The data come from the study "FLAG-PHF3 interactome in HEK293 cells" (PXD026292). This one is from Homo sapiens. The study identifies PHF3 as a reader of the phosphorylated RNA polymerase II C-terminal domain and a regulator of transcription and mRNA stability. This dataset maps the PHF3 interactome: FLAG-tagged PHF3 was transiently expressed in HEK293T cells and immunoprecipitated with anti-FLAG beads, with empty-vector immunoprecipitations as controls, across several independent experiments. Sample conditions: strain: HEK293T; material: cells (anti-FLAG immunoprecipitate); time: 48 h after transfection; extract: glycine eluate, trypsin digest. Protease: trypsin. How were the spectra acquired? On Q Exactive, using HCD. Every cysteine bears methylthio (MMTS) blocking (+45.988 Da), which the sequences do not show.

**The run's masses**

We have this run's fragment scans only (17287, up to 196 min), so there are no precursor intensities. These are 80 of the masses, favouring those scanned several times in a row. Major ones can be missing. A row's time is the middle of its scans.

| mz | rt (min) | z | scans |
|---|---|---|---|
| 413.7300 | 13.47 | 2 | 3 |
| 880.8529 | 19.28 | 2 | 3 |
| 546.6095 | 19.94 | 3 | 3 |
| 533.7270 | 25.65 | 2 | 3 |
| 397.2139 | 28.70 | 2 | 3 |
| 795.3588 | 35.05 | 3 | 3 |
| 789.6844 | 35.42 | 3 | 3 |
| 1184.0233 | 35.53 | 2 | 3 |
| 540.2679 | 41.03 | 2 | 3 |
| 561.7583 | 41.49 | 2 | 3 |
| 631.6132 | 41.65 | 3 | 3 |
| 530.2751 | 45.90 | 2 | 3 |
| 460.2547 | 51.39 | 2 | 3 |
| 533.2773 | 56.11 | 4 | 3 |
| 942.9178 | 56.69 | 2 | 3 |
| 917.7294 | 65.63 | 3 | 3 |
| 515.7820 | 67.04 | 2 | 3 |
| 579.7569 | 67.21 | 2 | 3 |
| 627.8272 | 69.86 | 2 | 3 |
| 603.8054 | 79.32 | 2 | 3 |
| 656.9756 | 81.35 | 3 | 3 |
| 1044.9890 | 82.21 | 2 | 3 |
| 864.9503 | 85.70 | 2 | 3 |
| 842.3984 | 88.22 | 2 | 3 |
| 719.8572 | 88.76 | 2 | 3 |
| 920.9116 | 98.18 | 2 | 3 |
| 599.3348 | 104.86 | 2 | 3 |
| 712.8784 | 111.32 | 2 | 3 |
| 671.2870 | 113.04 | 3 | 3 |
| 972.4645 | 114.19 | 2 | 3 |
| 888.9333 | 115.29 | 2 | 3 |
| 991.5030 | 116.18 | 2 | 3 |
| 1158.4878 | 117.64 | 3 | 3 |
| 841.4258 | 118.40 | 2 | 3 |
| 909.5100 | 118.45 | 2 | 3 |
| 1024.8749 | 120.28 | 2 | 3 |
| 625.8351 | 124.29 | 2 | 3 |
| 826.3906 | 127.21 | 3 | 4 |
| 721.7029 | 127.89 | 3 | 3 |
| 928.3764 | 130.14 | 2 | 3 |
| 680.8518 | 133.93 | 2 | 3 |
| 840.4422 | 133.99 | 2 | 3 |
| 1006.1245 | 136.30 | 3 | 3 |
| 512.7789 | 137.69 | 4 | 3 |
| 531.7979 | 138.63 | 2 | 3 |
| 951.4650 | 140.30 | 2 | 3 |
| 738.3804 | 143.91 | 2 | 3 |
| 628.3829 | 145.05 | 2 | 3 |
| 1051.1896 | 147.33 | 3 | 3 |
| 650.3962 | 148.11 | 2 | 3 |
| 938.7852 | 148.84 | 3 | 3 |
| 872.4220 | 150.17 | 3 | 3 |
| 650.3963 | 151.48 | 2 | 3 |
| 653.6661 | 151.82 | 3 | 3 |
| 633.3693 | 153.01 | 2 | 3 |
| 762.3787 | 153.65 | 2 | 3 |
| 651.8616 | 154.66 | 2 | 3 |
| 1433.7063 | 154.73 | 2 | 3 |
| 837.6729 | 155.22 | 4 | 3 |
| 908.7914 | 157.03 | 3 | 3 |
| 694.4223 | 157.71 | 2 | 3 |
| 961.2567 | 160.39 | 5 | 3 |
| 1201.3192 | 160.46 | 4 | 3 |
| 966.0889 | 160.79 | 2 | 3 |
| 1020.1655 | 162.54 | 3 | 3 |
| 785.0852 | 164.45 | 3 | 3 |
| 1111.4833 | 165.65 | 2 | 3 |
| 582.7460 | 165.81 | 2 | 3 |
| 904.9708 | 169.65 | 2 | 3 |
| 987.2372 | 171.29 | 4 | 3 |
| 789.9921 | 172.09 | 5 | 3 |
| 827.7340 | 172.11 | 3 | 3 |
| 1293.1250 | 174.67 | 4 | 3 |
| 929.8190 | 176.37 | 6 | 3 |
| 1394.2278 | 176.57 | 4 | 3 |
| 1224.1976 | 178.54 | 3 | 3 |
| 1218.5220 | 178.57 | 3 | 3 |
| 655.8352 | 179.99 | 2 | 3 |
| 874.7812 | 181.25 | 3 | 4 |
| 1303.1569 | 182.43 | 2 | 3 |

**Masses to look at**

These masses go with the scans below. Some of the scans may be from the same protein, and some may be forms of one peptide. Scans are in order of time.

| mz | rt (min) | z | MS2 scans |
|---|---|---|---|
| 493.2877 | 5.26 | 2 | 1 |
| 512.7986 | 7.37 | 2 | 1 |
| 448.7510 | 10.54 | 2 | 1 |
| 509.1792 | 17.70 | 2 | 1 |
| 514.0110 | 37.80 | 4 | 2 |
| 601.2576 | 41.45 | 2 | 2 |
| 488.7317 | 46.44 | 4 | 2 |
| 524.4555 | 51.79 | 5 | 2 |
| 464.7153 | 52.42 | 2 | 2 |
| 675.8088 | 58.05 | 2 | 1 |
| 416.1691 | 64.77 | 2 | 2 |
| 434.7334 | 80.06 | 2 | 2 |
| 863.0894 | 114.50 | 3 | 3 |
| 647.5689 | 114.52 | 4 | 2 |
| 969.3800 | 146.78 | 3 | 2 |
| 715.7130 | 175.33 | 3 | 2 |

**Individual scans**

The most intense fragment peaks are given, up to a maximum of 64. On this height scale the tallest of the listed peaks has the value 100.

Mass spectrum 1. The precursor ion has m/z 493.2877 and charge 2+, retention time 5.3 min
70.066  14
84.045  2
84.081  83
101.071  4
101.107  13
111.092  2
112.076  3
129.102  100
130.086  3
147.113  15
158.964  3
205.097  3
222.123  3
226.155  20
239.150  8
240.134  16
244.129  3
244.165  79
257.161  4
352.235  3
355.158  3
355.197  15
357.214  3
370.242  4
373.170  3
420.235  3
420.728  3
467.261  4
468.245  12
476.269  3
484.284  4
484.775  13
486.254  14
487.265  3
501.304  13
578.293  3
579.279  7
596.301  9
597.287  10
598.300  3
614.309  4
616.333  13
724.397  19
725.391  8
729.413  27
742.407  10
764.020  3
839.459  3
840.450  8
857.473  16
Peptide: KQIDKEPK, probability 99%
Identified fragments: P immonium 70.07; E-H2O immonium 84.05; K-NH3 immonium 84.08; Q immonium 101.07; a1+ 101.11; y1-H2O+ 129.10; y1-NH3+ 130.09; y1+ 147.11; y2-H2O+ 226.16; b2-H2O+ 239.15; b2-NH3+ 240.13; int. DK 244.13; y2+ 244.17; b2+ 257.16; b3-H2O+ 352.24; int. DKE-H2O 355.16; y3-H2O+ 355.20; int. IDK 357.21; b3+ 370.24; int. DKE 373.17; b7++ 420.24; y7-NH3++ 420.73; b4-H2O+ 467.26; b4-NH3+ 468.25; p-H2O++ 484.28; p-NH3++ 484.78; int. IDKE 486.25; y4+ 501.30; y5+ 616.33; b6-H2O+ 724.40; b6-NH3+ 725.39; y6+ 729.41; b6+ 742.41; b7+ 839.46; y7-NH3+ 840.45; y7+ 857.47

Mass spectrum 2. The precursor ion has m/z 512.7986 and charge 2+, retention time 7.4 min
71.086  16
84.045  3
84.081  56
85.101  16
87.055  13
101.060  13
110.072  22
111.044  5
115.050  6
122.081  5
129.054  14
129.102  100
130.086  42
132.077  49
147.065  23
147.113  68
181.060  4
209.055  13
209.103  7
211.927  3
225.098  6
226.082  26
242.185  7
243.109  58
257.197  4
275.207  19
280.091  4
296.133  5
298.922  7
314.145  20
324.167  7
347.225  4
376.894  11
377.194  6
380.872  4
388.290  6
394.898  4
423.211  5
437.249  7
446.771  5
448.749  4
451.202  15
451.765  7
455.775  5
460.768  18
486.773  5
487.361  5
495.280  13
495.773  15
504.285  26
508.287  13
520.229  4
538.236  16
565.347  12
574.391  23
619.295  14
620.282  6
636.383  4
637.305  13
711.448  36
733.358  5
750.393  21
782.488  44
Peptide: NQAHSVLKK, probability 99%
Identified fragments: Q-NH3 immonium 84.05; K-NH3 immonium 84.08; a1+ 87.06; H immonium 110.07; y1-H2O+ 129.10; y1-NH3+ 130.09; y1+ 147.11; int. AH 209.10; b2-H2O+ 225.10; b2-NH3+ 226.08; int. LK 242.19; b2+ 243.11; y2-H2O+ 257.20; y2+ 275.21; b3-H2O+ 296.13; b3+ 314.15; int. HSV 324.17; y6-H2O++ 347.23; y3+ 388.29; a4+ 423.21; int. HSVL 437.25; y8-H2O++ 446.77; b4+ 451.20; y8++ 455.78; y4+ 487.36; p-NH3++ 504.29; b5-H2O+ 520.23; b5+ 538.24; y5+ 574.39; b6-H2O+ 619.30; b6-NH3+ 620.28; b6+ 637.31; y6+ 711.45; b7-NH3+ 733.36; b7+ 750.39; y7+ 782.49

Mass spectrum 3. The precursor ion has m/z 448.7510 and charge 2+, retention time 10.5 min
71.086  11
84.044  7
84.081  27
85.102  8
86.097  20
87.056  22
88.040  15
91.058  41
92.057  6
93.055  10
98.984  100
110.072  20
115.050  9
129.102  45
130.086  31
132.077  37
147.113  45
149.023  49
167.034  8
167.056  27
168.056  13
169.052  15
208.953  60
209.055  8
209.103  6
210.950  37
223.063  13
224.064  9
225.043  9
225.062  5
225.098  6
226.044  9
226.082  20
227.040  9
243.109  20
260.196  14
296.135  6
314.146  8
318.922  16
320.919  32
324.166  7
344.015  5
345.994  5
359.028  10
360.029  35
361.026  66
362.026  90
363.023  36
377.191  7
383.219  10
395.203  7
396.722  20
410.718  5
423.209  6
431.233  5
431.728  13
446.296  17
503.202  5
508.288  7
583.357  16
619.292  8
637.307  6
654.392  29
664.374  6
Compared with scan 2, this peptide measures about 128.10 Da lighter. Shared peaks include that scan's b2+, b3+, b6+ and y1+. Moved by the same mass: scan 2's y3+ to 260.20 (y2+ here), y5+ to 446.30 (y4+ here), y6+ to 583.36 (y5+ here), y7+ to 654.39 (y6+ here).
Peptide: NQAHSVLK, probability 99%
Identified fragments: Q-NH3 immonium 84.04; K-NH3 immonium 84.08; L/I immonium 86.10; a1+ 87.06; H immonium 110.07; y1-H2O+ 129.10; y1-NH3+ 130.09; y1+ 147.11; b2-H2O+ 225.10; b2-NH3+ 226.08; b2+ 243.11; y2+ 260.20; b3-H2O+ 296.14; b3+ 314.15; int. HSV 324.17; y7-NH3++ 383.22; int. AHSV 395.20; y4+ 446.30; y5+ 583.36; b6-H2O+ 619.29; b6+ 637.31; y6+ 654.39

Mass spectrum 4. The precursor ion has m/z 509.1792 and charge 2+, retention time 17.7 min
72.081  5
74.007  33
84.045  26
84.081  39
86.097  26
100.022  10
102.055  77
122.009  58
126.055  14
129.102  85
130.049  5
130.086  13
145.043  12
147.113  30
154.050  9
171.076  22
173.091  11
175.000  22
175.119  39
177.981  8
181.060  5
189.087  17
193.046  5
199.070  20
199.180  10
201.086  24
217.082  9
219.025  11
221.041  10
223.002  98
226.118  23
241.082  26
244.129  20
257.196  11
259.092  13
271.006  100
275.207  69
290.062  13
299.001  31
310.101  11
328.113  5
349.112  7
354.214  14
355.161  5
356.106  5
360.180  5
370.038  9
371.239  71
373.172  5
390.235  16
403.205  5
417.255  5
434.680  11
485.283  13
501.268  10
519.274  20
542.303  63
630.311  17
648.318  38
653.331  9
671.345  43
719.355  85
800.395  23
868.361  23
Peptide: CCAEEDKK, probability 99%
Identified fragments: E-H2O immonium 84.05; K-NH3 immonium 84.08; E immonium 102.06; a1+ 122.01; y1-H2O+ 129.10; y1-NH3+ 130.09; y1+ 147.11; y2-H2O+ 257.20; a2+ 271.01; y2+ 275.21; b2+ 299.00; int. EDK-H2O 355.16; y6++ 360.18; b3+ 370.04; int. EDK 373.17; y3+ 390.24; y7++ 434.68; y4-H2O+ 501.27; y4+ 519.27; y5-H2O+ 630.31; y5+ 648.32; y6+ 719.36
Probably co-isolated: ESEEGNPVR (2+), giving y1+ 175.12; b2+ 217.08; y3+ 371.24; y4+ 485.28; y5+ 542.30; y6+ 671.35

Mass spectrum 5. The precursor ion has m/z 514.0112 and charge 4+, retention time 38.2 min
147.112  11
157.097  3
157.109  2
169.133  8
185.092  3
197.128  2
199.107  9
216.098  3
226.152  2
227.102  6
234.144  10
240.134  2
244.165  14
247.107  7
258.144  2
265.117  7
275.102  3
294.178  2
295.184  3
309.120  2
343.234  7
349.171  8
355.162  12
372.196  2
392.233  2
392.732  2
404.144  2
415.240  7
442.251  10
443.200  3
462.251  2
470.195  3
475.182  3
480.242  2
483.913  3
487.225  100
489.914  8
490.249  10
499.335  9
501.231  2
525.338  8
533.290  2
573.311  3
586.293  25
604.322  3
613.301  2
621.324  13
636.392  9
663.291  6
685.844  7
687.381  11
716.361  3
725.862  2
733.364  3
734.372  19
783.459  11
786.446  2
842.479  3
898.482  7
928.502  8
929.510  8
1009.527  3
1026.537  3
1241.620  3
Peptide: RNTDVPESQQN[+0.9840]FHRPVK, probability 98%
Identified fragments: y1+ 147.11; int. VP-CO 169.13; int. VP 197.13; int. PE-CO 199.11; int. NT 216.10; int. PE 227.10; y3+ 343.23; b3+ 372.20; y6++ 392.23; y6++ isotope 392.73; b4-NH3+ 470.20; b4+ 487.23; y12+++ 489.91; y12+++ isotope 490.25; y4+ 499.34; b5+ 586.29; y10++ 621.32; y5+ 636.39; y11++ 685.84; y12-NH3++ 725.86; y12++ 734.37; y6+ 783.46; y7+ 898.48; y8-NH3+ 1009.53; y8+ 1026.54; y10+ 1241.62

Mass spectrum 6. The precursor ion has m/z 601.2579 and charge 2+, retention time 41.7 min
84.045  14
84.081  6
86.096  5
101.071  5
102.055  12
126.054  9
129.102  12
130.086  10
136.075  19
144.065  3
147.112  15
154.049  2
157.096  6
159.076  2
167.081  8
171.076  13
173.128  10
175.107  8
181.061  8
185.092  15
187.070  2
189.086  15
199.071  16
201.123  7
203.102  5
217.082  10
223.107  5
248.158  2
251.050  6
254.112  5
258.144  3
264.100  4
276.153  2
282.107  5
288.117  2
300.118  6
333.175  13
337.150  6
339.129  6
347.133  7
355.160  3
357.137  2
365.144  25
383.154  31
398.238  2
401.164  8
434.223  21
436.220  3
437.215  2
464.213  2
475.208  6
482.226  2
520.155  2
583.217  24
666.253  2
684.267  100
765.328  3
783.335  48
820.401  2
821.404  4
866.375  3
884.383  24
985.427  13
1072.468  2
Peptide: ESTTVTCTGEK, probability 99%
Identified fragments: E-H2O immonium 84.05; K-NH3 immonium 84.08; a1+ 102.06; y1-H2O+ 129.10; y1-NH3+ 130.09; y1+ 147.11; int. TG 159.08; int. TV-CO 173.13; int. TT-CO 175.11; int. TT-H2O 185.09; int. GE 187.07; a2+ 189.09; b2-H2O+ 199.07; int. TV 201.12; int. TT 203.10; b2+ 217.08; int. TC 251.05; y2-H2O+ 258.14; y2+ 276.15; int. TGE 288.12; b3-H2O+ 300.12; y3+ 333.18; b4-H2O+ 401.16; y4+ 434.22; y5+ 583.22; y6-H2O+ 666.25; y6+ 684.27; y7-H2O+ 765.33; y7+ 783.34; y8-H2O+ 866.38; y8+ 884.38; y9+ 985.43; y10+ 1072.47

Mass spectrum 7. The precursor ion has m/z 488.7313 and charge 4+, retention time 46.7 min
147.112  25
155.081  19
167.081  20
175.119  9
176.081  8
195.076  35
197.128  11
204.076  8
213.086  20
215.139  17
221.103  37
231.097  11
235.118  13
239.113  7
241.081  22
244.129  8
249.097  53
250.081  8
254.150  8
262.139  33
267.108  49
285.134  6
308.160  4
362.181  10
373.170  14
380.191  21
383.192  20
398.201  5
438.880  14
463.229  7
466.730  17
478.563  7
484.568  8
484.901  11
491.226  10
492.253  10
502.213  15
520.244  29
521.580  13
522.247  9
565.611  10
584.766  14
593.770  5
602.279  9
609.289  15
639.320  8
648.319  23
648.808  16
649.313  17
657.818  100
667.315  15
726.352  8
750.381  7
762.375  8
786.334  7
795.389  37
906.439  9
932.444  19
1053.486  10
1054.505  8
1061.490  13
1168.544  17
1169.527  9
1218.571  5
Peptide: EELEHPGVEHFKEEDK, probability 99%
Identified fragments: y1+ 147.11; int. PG 155.08; a2+ 231.10; int. HP 235.12; int. EH-CO 239.11; b2-H2O+ 241.08; y2-H2O+ 244.13; int. EH-H2O 249.10; int. PGV 254.15; y2+ 262.14; int. EH 267.11; int. HF 285.13; int. LEH-H2O 362.18; y3-H2O+ 373.17; int. LEH 380.19; int. PGVE 383.19; y6++ 398.20; y11+++ 438.88; y7++ 466.73; y12+++ 484.57; y12+++ isotope 484.90; y4-H2O+ 502.21; y8-H2O++ 522.25; y10++ 609.29; y5+ 648.32; y11-H2O++ 648.81; y11-NH3++ 649.31; y11++ 657.82; int. PGVEHF 667.32; y12++ 726.35; y6+ 795.39; y7+ 932.44; y8+ 1061.49

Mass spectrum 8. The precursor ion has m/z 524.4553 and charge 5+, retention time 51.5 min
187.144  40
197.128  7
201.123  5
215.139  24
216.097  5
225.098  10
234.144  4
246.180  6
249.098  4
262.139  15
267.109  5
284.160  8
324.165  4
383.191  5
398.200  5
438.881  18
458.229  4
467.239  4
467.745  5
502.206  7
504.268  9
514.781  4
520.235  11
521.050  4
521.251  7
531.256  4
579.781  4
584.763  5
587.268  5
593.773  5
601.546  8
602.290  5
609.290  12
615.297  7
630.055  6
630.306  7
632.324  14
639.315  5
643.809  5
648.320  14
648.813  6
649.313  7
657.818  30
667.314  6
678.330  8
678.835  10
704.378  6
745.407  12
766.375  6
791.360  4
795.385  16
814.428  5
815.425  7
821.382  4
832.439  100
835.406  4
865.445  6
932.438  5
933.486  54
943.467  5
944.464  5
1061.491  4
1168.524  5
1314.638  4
Against scan 7, the neutral mass is about 666.34 Da heavier. The peaks in common include scan 7's y5+, y6+, y6++, y7+, y8+, y10++, y11++ and y11+++.
Peptide: TNSHVKEELEHPGVEHFKEEDK, probability 90%
Identified fragments: b2+ 216.10; y2+ 262.14; int. SHV 324.17; int. PGVE 383.19; y6++ 398.20; y11+++ 438.88; y4-H2O+ 502.21; p-NH3^5 521.05; b5-H2O+ 521.25; y8++ 531.26; y10++ 609.29; y5-H2O+ 630.31; b11-H2O++ 643.81; y5+ 648.32; y11-H2O++ 648.81; y11-NH3++ 649.31; y11++ 657.82; int. PGVEHF 667.31; y6+ 795.39; b15-NH3++ 835.41; y7+ 932.44; y8+ 1061.49; y11+ 1314.64

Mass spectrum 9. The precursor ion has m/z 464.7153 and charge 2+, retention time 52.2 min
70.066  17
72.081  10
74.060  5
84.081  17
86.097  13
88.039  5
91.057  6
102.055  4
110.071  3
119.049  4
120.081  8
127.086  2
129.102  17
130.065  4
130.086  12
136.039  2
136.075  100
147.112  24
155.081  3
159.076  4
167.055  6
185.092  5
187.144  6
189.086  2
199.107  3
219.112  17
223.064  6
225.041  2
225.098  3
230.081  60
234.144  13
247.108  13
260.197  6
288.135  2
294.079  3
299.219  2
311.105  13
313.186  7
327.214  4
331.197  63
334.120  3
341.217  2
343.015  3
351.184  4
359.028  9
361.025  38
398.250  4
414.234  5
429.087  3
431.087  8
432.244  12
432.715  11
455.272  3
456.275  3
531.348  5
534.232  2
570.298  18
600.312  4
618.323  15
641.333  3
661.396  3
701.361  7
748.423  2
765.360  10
Peptide: YM[+15.9949]WTPSK, probability 99%
Identified fragments: P immonium 70.07; T immonium 74.06; K-NH3 immonium 84.08; y1-H2O+ 129.10; y1-NH3+ 130.09; Y immonium 136.08; y1+ 147.11; int. PS 185.09; int. TP 199.11; y2+ 234.14; b2-CH4SO+ 247.11; int. WT 288.14; b2+ 311.11; y3-H2O+ 313.19; y3+ 331.20; int. M[+15.9949]W 334.12; y4-H2O+ 414.23; y4+ 432.24; p-CH4SO++ 432.72; b4-CH4SO+ 534.23; y5-H2O+ 600.31; y5+ 618.32; y6-CH4SO+ 701.36; y6+ 765.36
Probably co-isolated: RAVAGDASESALLK (3+), giving y2+ 260.20; b3+ 327.21; b4+ 398.25; b5+ 455.27; y5+ 531.35; b6+ 570.30; b7+ 641.33

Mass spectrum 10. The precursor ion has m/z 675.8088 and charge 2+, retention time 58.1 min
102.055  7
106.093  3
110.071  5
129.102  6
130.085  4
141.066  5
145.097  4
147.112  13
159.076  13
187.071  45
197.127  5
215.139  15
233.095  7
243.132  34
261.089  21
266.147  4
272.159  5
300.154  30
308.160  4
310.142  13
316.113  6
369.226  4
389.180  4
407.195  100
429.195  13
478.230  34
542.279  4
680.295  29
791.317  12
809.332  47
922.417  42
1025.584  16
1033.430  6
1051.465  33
Peptide: GEIEIESDAPM[+31.9898]K, probability 90%
Identified fragments: E immonium 102.06; y1-H2O+ 129.10; y1-NH3+ 130.09; y1+ 147.11; a2+ 159.08; b2+ 187.07; int. EI-CO 215.14; int. PM[+31.9898]-CO 233.10; int. EI 243.13; int. PM[+31.9898] 261.09; a3+ 272.16; b3+ 300.15; y2+ 310.14; y3+ 407.20; b4+ 429.20; y4+ 478.23; b5+ 542.28; y6+ 680.30; y7-H2O+ 791.32; y7+ 809.33; y8+ 922.42; y9+ 1051.47

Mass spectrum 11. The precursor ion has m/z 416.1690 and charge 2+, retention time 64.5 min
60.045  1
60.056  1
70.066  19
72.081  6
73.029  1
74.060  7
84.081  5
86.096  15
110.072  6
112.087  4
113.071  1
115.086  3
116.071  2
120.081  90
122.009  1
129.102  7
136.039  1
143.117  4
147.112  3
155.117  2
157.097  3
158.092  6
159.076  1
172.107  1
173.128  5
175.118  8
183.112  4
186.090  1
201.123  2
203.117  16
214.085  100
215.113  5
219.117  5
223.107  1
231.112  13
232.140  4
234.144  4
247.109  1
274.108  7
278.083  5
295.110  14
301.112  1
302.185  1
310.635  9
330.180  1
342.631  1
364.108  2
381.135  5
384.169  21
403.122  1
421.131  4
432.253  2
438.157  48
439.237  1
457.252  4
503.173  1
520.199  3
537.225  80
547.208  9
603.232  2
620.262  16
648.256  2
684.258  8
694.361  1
Peptide: FM[+15.9949]VGCGR, probability 99%
Identified fragments: V immonium 72.08; R-NH3 immonium 112.09; F immonium 120.08; int. VG-CO 129.10; int. VG 157.10; y1-NH3+ 158.09; y1+ 175.12; y2-NH3+ 215.11; int. M[+15.9949]V-CO 219.12; b2-CH4SO+ 231.11; y2+ 232.14; int. M[+15.9949]V 247.11; b2+ 295.11; y6-CH4SO++ 310.64; b3-CH4SO+ 330.18; y6++ 342.63; y3-NH3+ 364.11; y3+ 381.14; p-CH4SO++ 384.17; y4-NH3+ 421.13; y4+ 438.16; y5-NH3+ 520.20; y5+ 537.23; y6-CH4SO+ 620.26; y6+ 684.26

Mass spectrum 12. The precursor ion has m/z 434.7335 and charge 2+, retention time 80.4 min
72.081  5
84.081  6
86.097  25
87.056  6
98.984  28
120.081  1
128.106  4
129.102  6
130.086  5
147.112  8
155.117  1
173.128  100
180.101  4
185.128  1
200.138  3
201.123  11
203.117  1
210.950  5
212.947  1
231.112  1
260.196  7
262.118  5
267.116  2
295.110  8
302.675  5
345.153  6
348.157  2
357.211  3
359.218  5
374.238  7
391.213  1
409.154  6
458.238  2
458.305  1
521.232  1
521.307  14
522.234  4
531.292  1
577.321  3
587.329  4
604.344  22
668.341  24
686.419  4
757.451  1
Peptide: SLM[+15.9949]FNLK, probability 99%
Identified fragments: K-NH3 immonium 84.08; L/I immonium 86.10; N immonium 87.06; F immonium 120.08; y1-H2O+ 129.10; y1-NH3+ 130.09; y1+ 147.11; a2+ 173.13; b2+ 201.12; y2+ 260.20; int. FN 262.12; int. M[+15.9949]F-CO 267.12; int. M[+15.9949]F 295.11; b3+ 348.16; y3-NH3+ 357.21; y6-CH4SO++ 359.22; y3+ 374.24; y6++ 391.21; int. M[+15.9949]FN 409.15; y4+ 521.31; int. LM[+15.9949]FN 522.23; y5-CH4SO+ 604.34; y5+ 668.34

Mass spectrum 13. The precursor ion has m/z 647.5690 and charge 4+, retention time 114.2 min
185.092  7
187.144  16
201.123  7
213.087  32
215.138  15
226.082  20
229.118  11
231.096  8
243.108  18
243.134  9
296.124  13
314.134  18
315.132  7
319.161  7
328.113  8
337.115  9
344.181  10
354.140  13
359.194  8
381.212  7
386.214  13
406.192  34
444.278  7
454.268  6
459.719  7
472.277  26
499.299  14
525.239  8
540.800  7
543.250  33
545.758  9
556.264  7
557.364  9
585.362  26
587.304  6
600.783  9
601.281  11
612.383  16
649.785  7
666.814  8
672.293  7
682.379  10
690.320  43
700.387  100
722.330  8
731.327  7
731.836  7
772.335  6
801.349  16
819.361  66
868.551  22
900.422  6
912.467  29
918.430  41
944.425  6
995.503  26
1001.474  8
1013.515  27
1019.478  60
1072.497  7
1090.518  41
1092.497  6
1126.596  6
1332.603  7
Peptide: KTEILDPDTLENQATVEFHSGDK, probability 99%
Identified fragments: int. DP-CO 185.09; int. TL-CO 187.14; int. TV 201.12; int. DP 213.09; int. TL 215.14; int. LD 229.12; int. TE 231.10; int. NQ 243.11; int. EI 243.13; int. PDT-H2O 296.12; int. PDT 314.13; y3+ 319.16; int. DPD 328.11; int. TEI 344.18; b3+ 359.19; y4+ 406.19; a4+ 444.28; b4-H2O+ 454.27; y8++ 459.72; b4+ 472.28; y5-H2O+ 525.24; y5+ 543.25; y10++ 545.76; int. PDTLE 556.26; a5+ 557.36; b5+ 585.36; y11-H2O++ 600.78; y11-NH3++ 601.28; y12++ 666.81; b6-H2O+ 682.38; y6+ 690.32; b6+ 700.39; y13-H2O++ 722.33; y13++ 731.33; y7-H2O+ 801.35; y7+ 819.36; y8-H2O+ 900.42; b8+ 912.47; y8+ 918.43; b9-H2O+ 995.50; y9-H2O+ 1001.47; b9+ 1013.52; y9+ 1019.48; y10-H2O+ 1072.50; y10+ 1090.52; b10+ 1126.60; y12+ 1332.60

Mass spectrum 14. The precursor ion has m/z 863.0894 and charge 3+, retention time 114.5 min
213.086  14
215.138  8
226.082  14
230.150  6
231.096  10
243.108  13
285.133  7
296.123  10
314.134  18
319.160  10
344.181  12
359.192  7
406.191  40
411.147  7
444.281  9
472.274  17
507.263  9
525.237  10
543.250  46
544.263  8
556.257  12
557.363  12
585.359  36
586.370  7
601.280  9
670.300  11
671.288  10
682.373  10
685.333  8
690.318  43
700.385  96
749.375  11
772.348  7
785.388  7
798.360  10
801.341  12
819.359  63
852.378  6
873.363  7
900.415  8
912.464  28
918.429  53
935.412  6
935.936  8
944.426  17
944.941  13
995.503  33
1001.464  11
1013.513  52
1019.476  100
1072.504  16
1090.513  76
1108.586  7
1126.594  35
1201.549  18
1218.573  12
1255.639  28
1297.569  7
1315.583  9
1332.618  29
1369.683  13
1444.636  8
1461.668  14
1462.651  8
Same neutral mass as scan 13, in a different charge state and at about the same time. Shared peaks include that scan's y4+, y5+, y6+, y7+, y8+, y9+, y10+ and y12+.
Peptide: KTEILDPDTLENQATVEFHSGDK, probability 99%
Identified fragments: int. DP 213.09; int. TL 215.14; b2+ 230.15; int. TE 231.10; int. NQ 243.11; int. FH 285.13; int. PDT-H2O 296.12; int. PDT 314.13; y3+ 319.16; int. TEI 344.18; b3+ 359.19; y4+ 406.19; a4+ 444.28; b4+ 472.27; b9++ 507.26; y5-H2O+ 525.24; y5+ 543.25; int. PDTLE 556.26; a5+ 557.36; b5+ 585.36; y11-NH3++ 601.28; int. PDTLEN 670.30; b6-H2O+ 682.37; y6+ 690.32; b6+ 700.39; b13++ 749.38; y7+ 819.36; y8-H2O+ 900.42; b8+ 912.46; y8+ 918.43; b9-H2O+ 995.50; y9-H2O+ 1001.46; b9+ 1013.51; y9+ 1019.48; y10-H2O+ 1072.50; y10+ 1090.51; b10-H2O+ 1108.59; b10+ 1126.59; y11-NH3+ 1201.55; y11+ 1218.57; b11+ 1255.64; y12-NH3+ 1315.58; y12+ 1332.62; b12+ 1369.68; y13-NH3+ 1444.64; y13+ 1461.67

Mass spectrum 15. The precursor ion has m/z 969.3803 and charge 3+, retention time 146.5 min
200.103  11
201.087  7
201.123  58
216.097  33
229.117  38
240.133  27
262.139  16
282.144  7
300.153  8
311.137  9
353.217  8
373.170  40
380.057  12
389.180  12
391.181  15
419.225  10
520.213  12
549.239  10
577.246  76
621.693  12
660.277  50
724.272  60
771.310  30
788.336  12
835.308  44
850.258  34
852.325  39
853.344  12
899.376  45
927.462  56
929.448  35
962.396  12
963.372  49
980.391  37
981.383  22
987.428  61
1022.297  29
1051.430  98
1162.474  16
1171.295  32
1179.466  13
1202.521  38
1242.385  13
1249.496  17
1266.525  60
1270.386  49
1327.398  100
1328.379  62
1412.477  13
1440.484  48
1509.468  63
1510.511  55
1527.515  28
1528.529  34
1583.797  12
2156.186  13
Peptide: CDDWFHGDCVGLSLSQAQQM[+15.9949]GEEDK, probability 99%
Identified fragments: int. QA 200.10; int. LS 201.12; int. SQ 216.10; y2+ 262.14; y3-H2O+ 373.17; b3+ 380.06; y3+ 391.18; y5+ 577.25; y6+ 724.27; y7-CH4SO+ 788.34; y7-NH3+ 835.31; b6+ 850.26; y7+ 852.33; y8-H2O+ 962.40; p-H2O+++ 963.37; y8+ 980.39; b8+ 1022.30; y9+ 1051.43; y10-NH3+ 1162.47; b9+ 1171.30; y11-CH4SO+ 1202.52; a10+ 1242.39; y11-NH3+ 1249.50; y11+ 1266.53; b10+ 1270.39; b11+ 1327.40; a12+ 1412.48; b12+ 1440.48; b13+ 1527.52; b13+ isotope 1528.53

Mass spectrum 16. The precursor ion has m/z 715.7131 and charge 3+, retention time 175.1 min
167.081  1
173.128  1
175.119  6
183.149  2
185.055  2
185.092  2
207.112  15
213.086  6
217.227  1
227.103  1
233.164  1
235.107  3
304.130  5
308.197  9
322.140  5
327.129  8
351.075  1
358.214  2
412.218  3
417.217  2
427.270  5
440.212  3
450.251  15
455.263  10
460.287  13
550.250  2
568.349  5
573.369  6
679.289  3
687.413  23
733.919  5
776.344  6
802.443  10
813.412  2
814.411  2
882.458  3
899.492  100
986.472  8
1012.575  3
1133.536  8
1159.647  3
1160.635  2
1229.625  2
Peptide: SFSLDEPPLFIPDNIATIR, probability 99%
Identified fragments: y1+ 175.12; int. PD-CO 185.09; a2+ 207.11; int. PD 213.09; int. EP 227.10; b2+ 235.11; b3-H2O+ 304.13; int. PPL 308.20; b3+ 322.14; int. PDN 327.13; int. PLF 358.21; int. IPDN 440.21; y8++ 450.25; int. PPLF 455.26; y4+ 460.29; b5+ 550.25; int. PPLFI 568.35; y5+ 573.37; b6+ 679.29; y6+ 687.41; y13++ 733.92; b7+ 776.34; y7+ 802.44; y8-NH3+ 882.46; y8+ 899.49; b9+ 986.47; y9+ 1012.58; y10+ 1159.65

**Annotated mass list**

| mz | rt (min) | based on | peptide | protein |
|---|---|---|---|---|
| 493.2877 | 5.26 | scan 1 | KQIDKEPK | PHF3 |
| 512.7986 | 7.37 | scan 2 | NQAHSVLKK | PHF3 |
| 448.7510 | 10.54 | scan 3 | NQAHSVLK | PHF3 |
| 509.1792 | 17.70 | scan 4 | CCAEEDKK | PHF3 |
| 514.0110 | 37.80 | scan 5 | RNTDVPESQQN[+0.9840]FHRPVK | PHF3 |
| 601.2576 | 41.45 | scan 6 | ESTTVTCTGEK | PHF3 |
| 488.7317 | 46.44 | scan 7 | EELEHPGVEHFKEEDK | PHF3 |
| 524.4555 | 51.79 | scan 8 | TNSHVKEELEHPGVEHFKEEDK | PHF3 |
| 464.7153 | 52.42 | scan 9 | YM[+15.9949]WTPSK | PHF3 |
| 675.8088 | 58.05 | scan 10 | GEIEIESDAPM[+31.9898]K | PHF3 |
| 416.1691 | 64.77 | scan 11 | FM[+15.9949]VGCGR | PHF3 |
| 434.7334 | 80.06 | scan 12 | SLM[+15.9949]FNLK | PHF3 (or a close relative) |
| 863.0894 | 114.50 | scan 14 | KTEILDPDTLENQATVEFHSGDK | PHF3 |
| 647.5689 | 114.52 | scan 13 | KTEILDPDTLENQATVEFHSGDK | PHF3 |
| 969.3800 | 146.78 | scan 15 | CDDWFHGDCVGLSLSQAQQM[+15.9949]GEEDK | PHF3 |
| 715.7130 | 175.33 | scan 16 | SFSLDEPPLFIPDNIATIR | PHF3 |

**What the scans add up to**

- Scans 1, 2, 3, 4, 5, 6, 7, 8, 9, 10, 11, 12, 13, 14, 15 and 16: 15 peptides of PHD finger protein 3 (PHF3, Q92576). These scans cover residues 530-546, 550-557, 570-578, 639-660, 680-698, 712-718, 731-762, 769-798, 879-889, 983-989 and 1057-1068 of its 2039 residues. 1 of the peptides could also come from a close relative.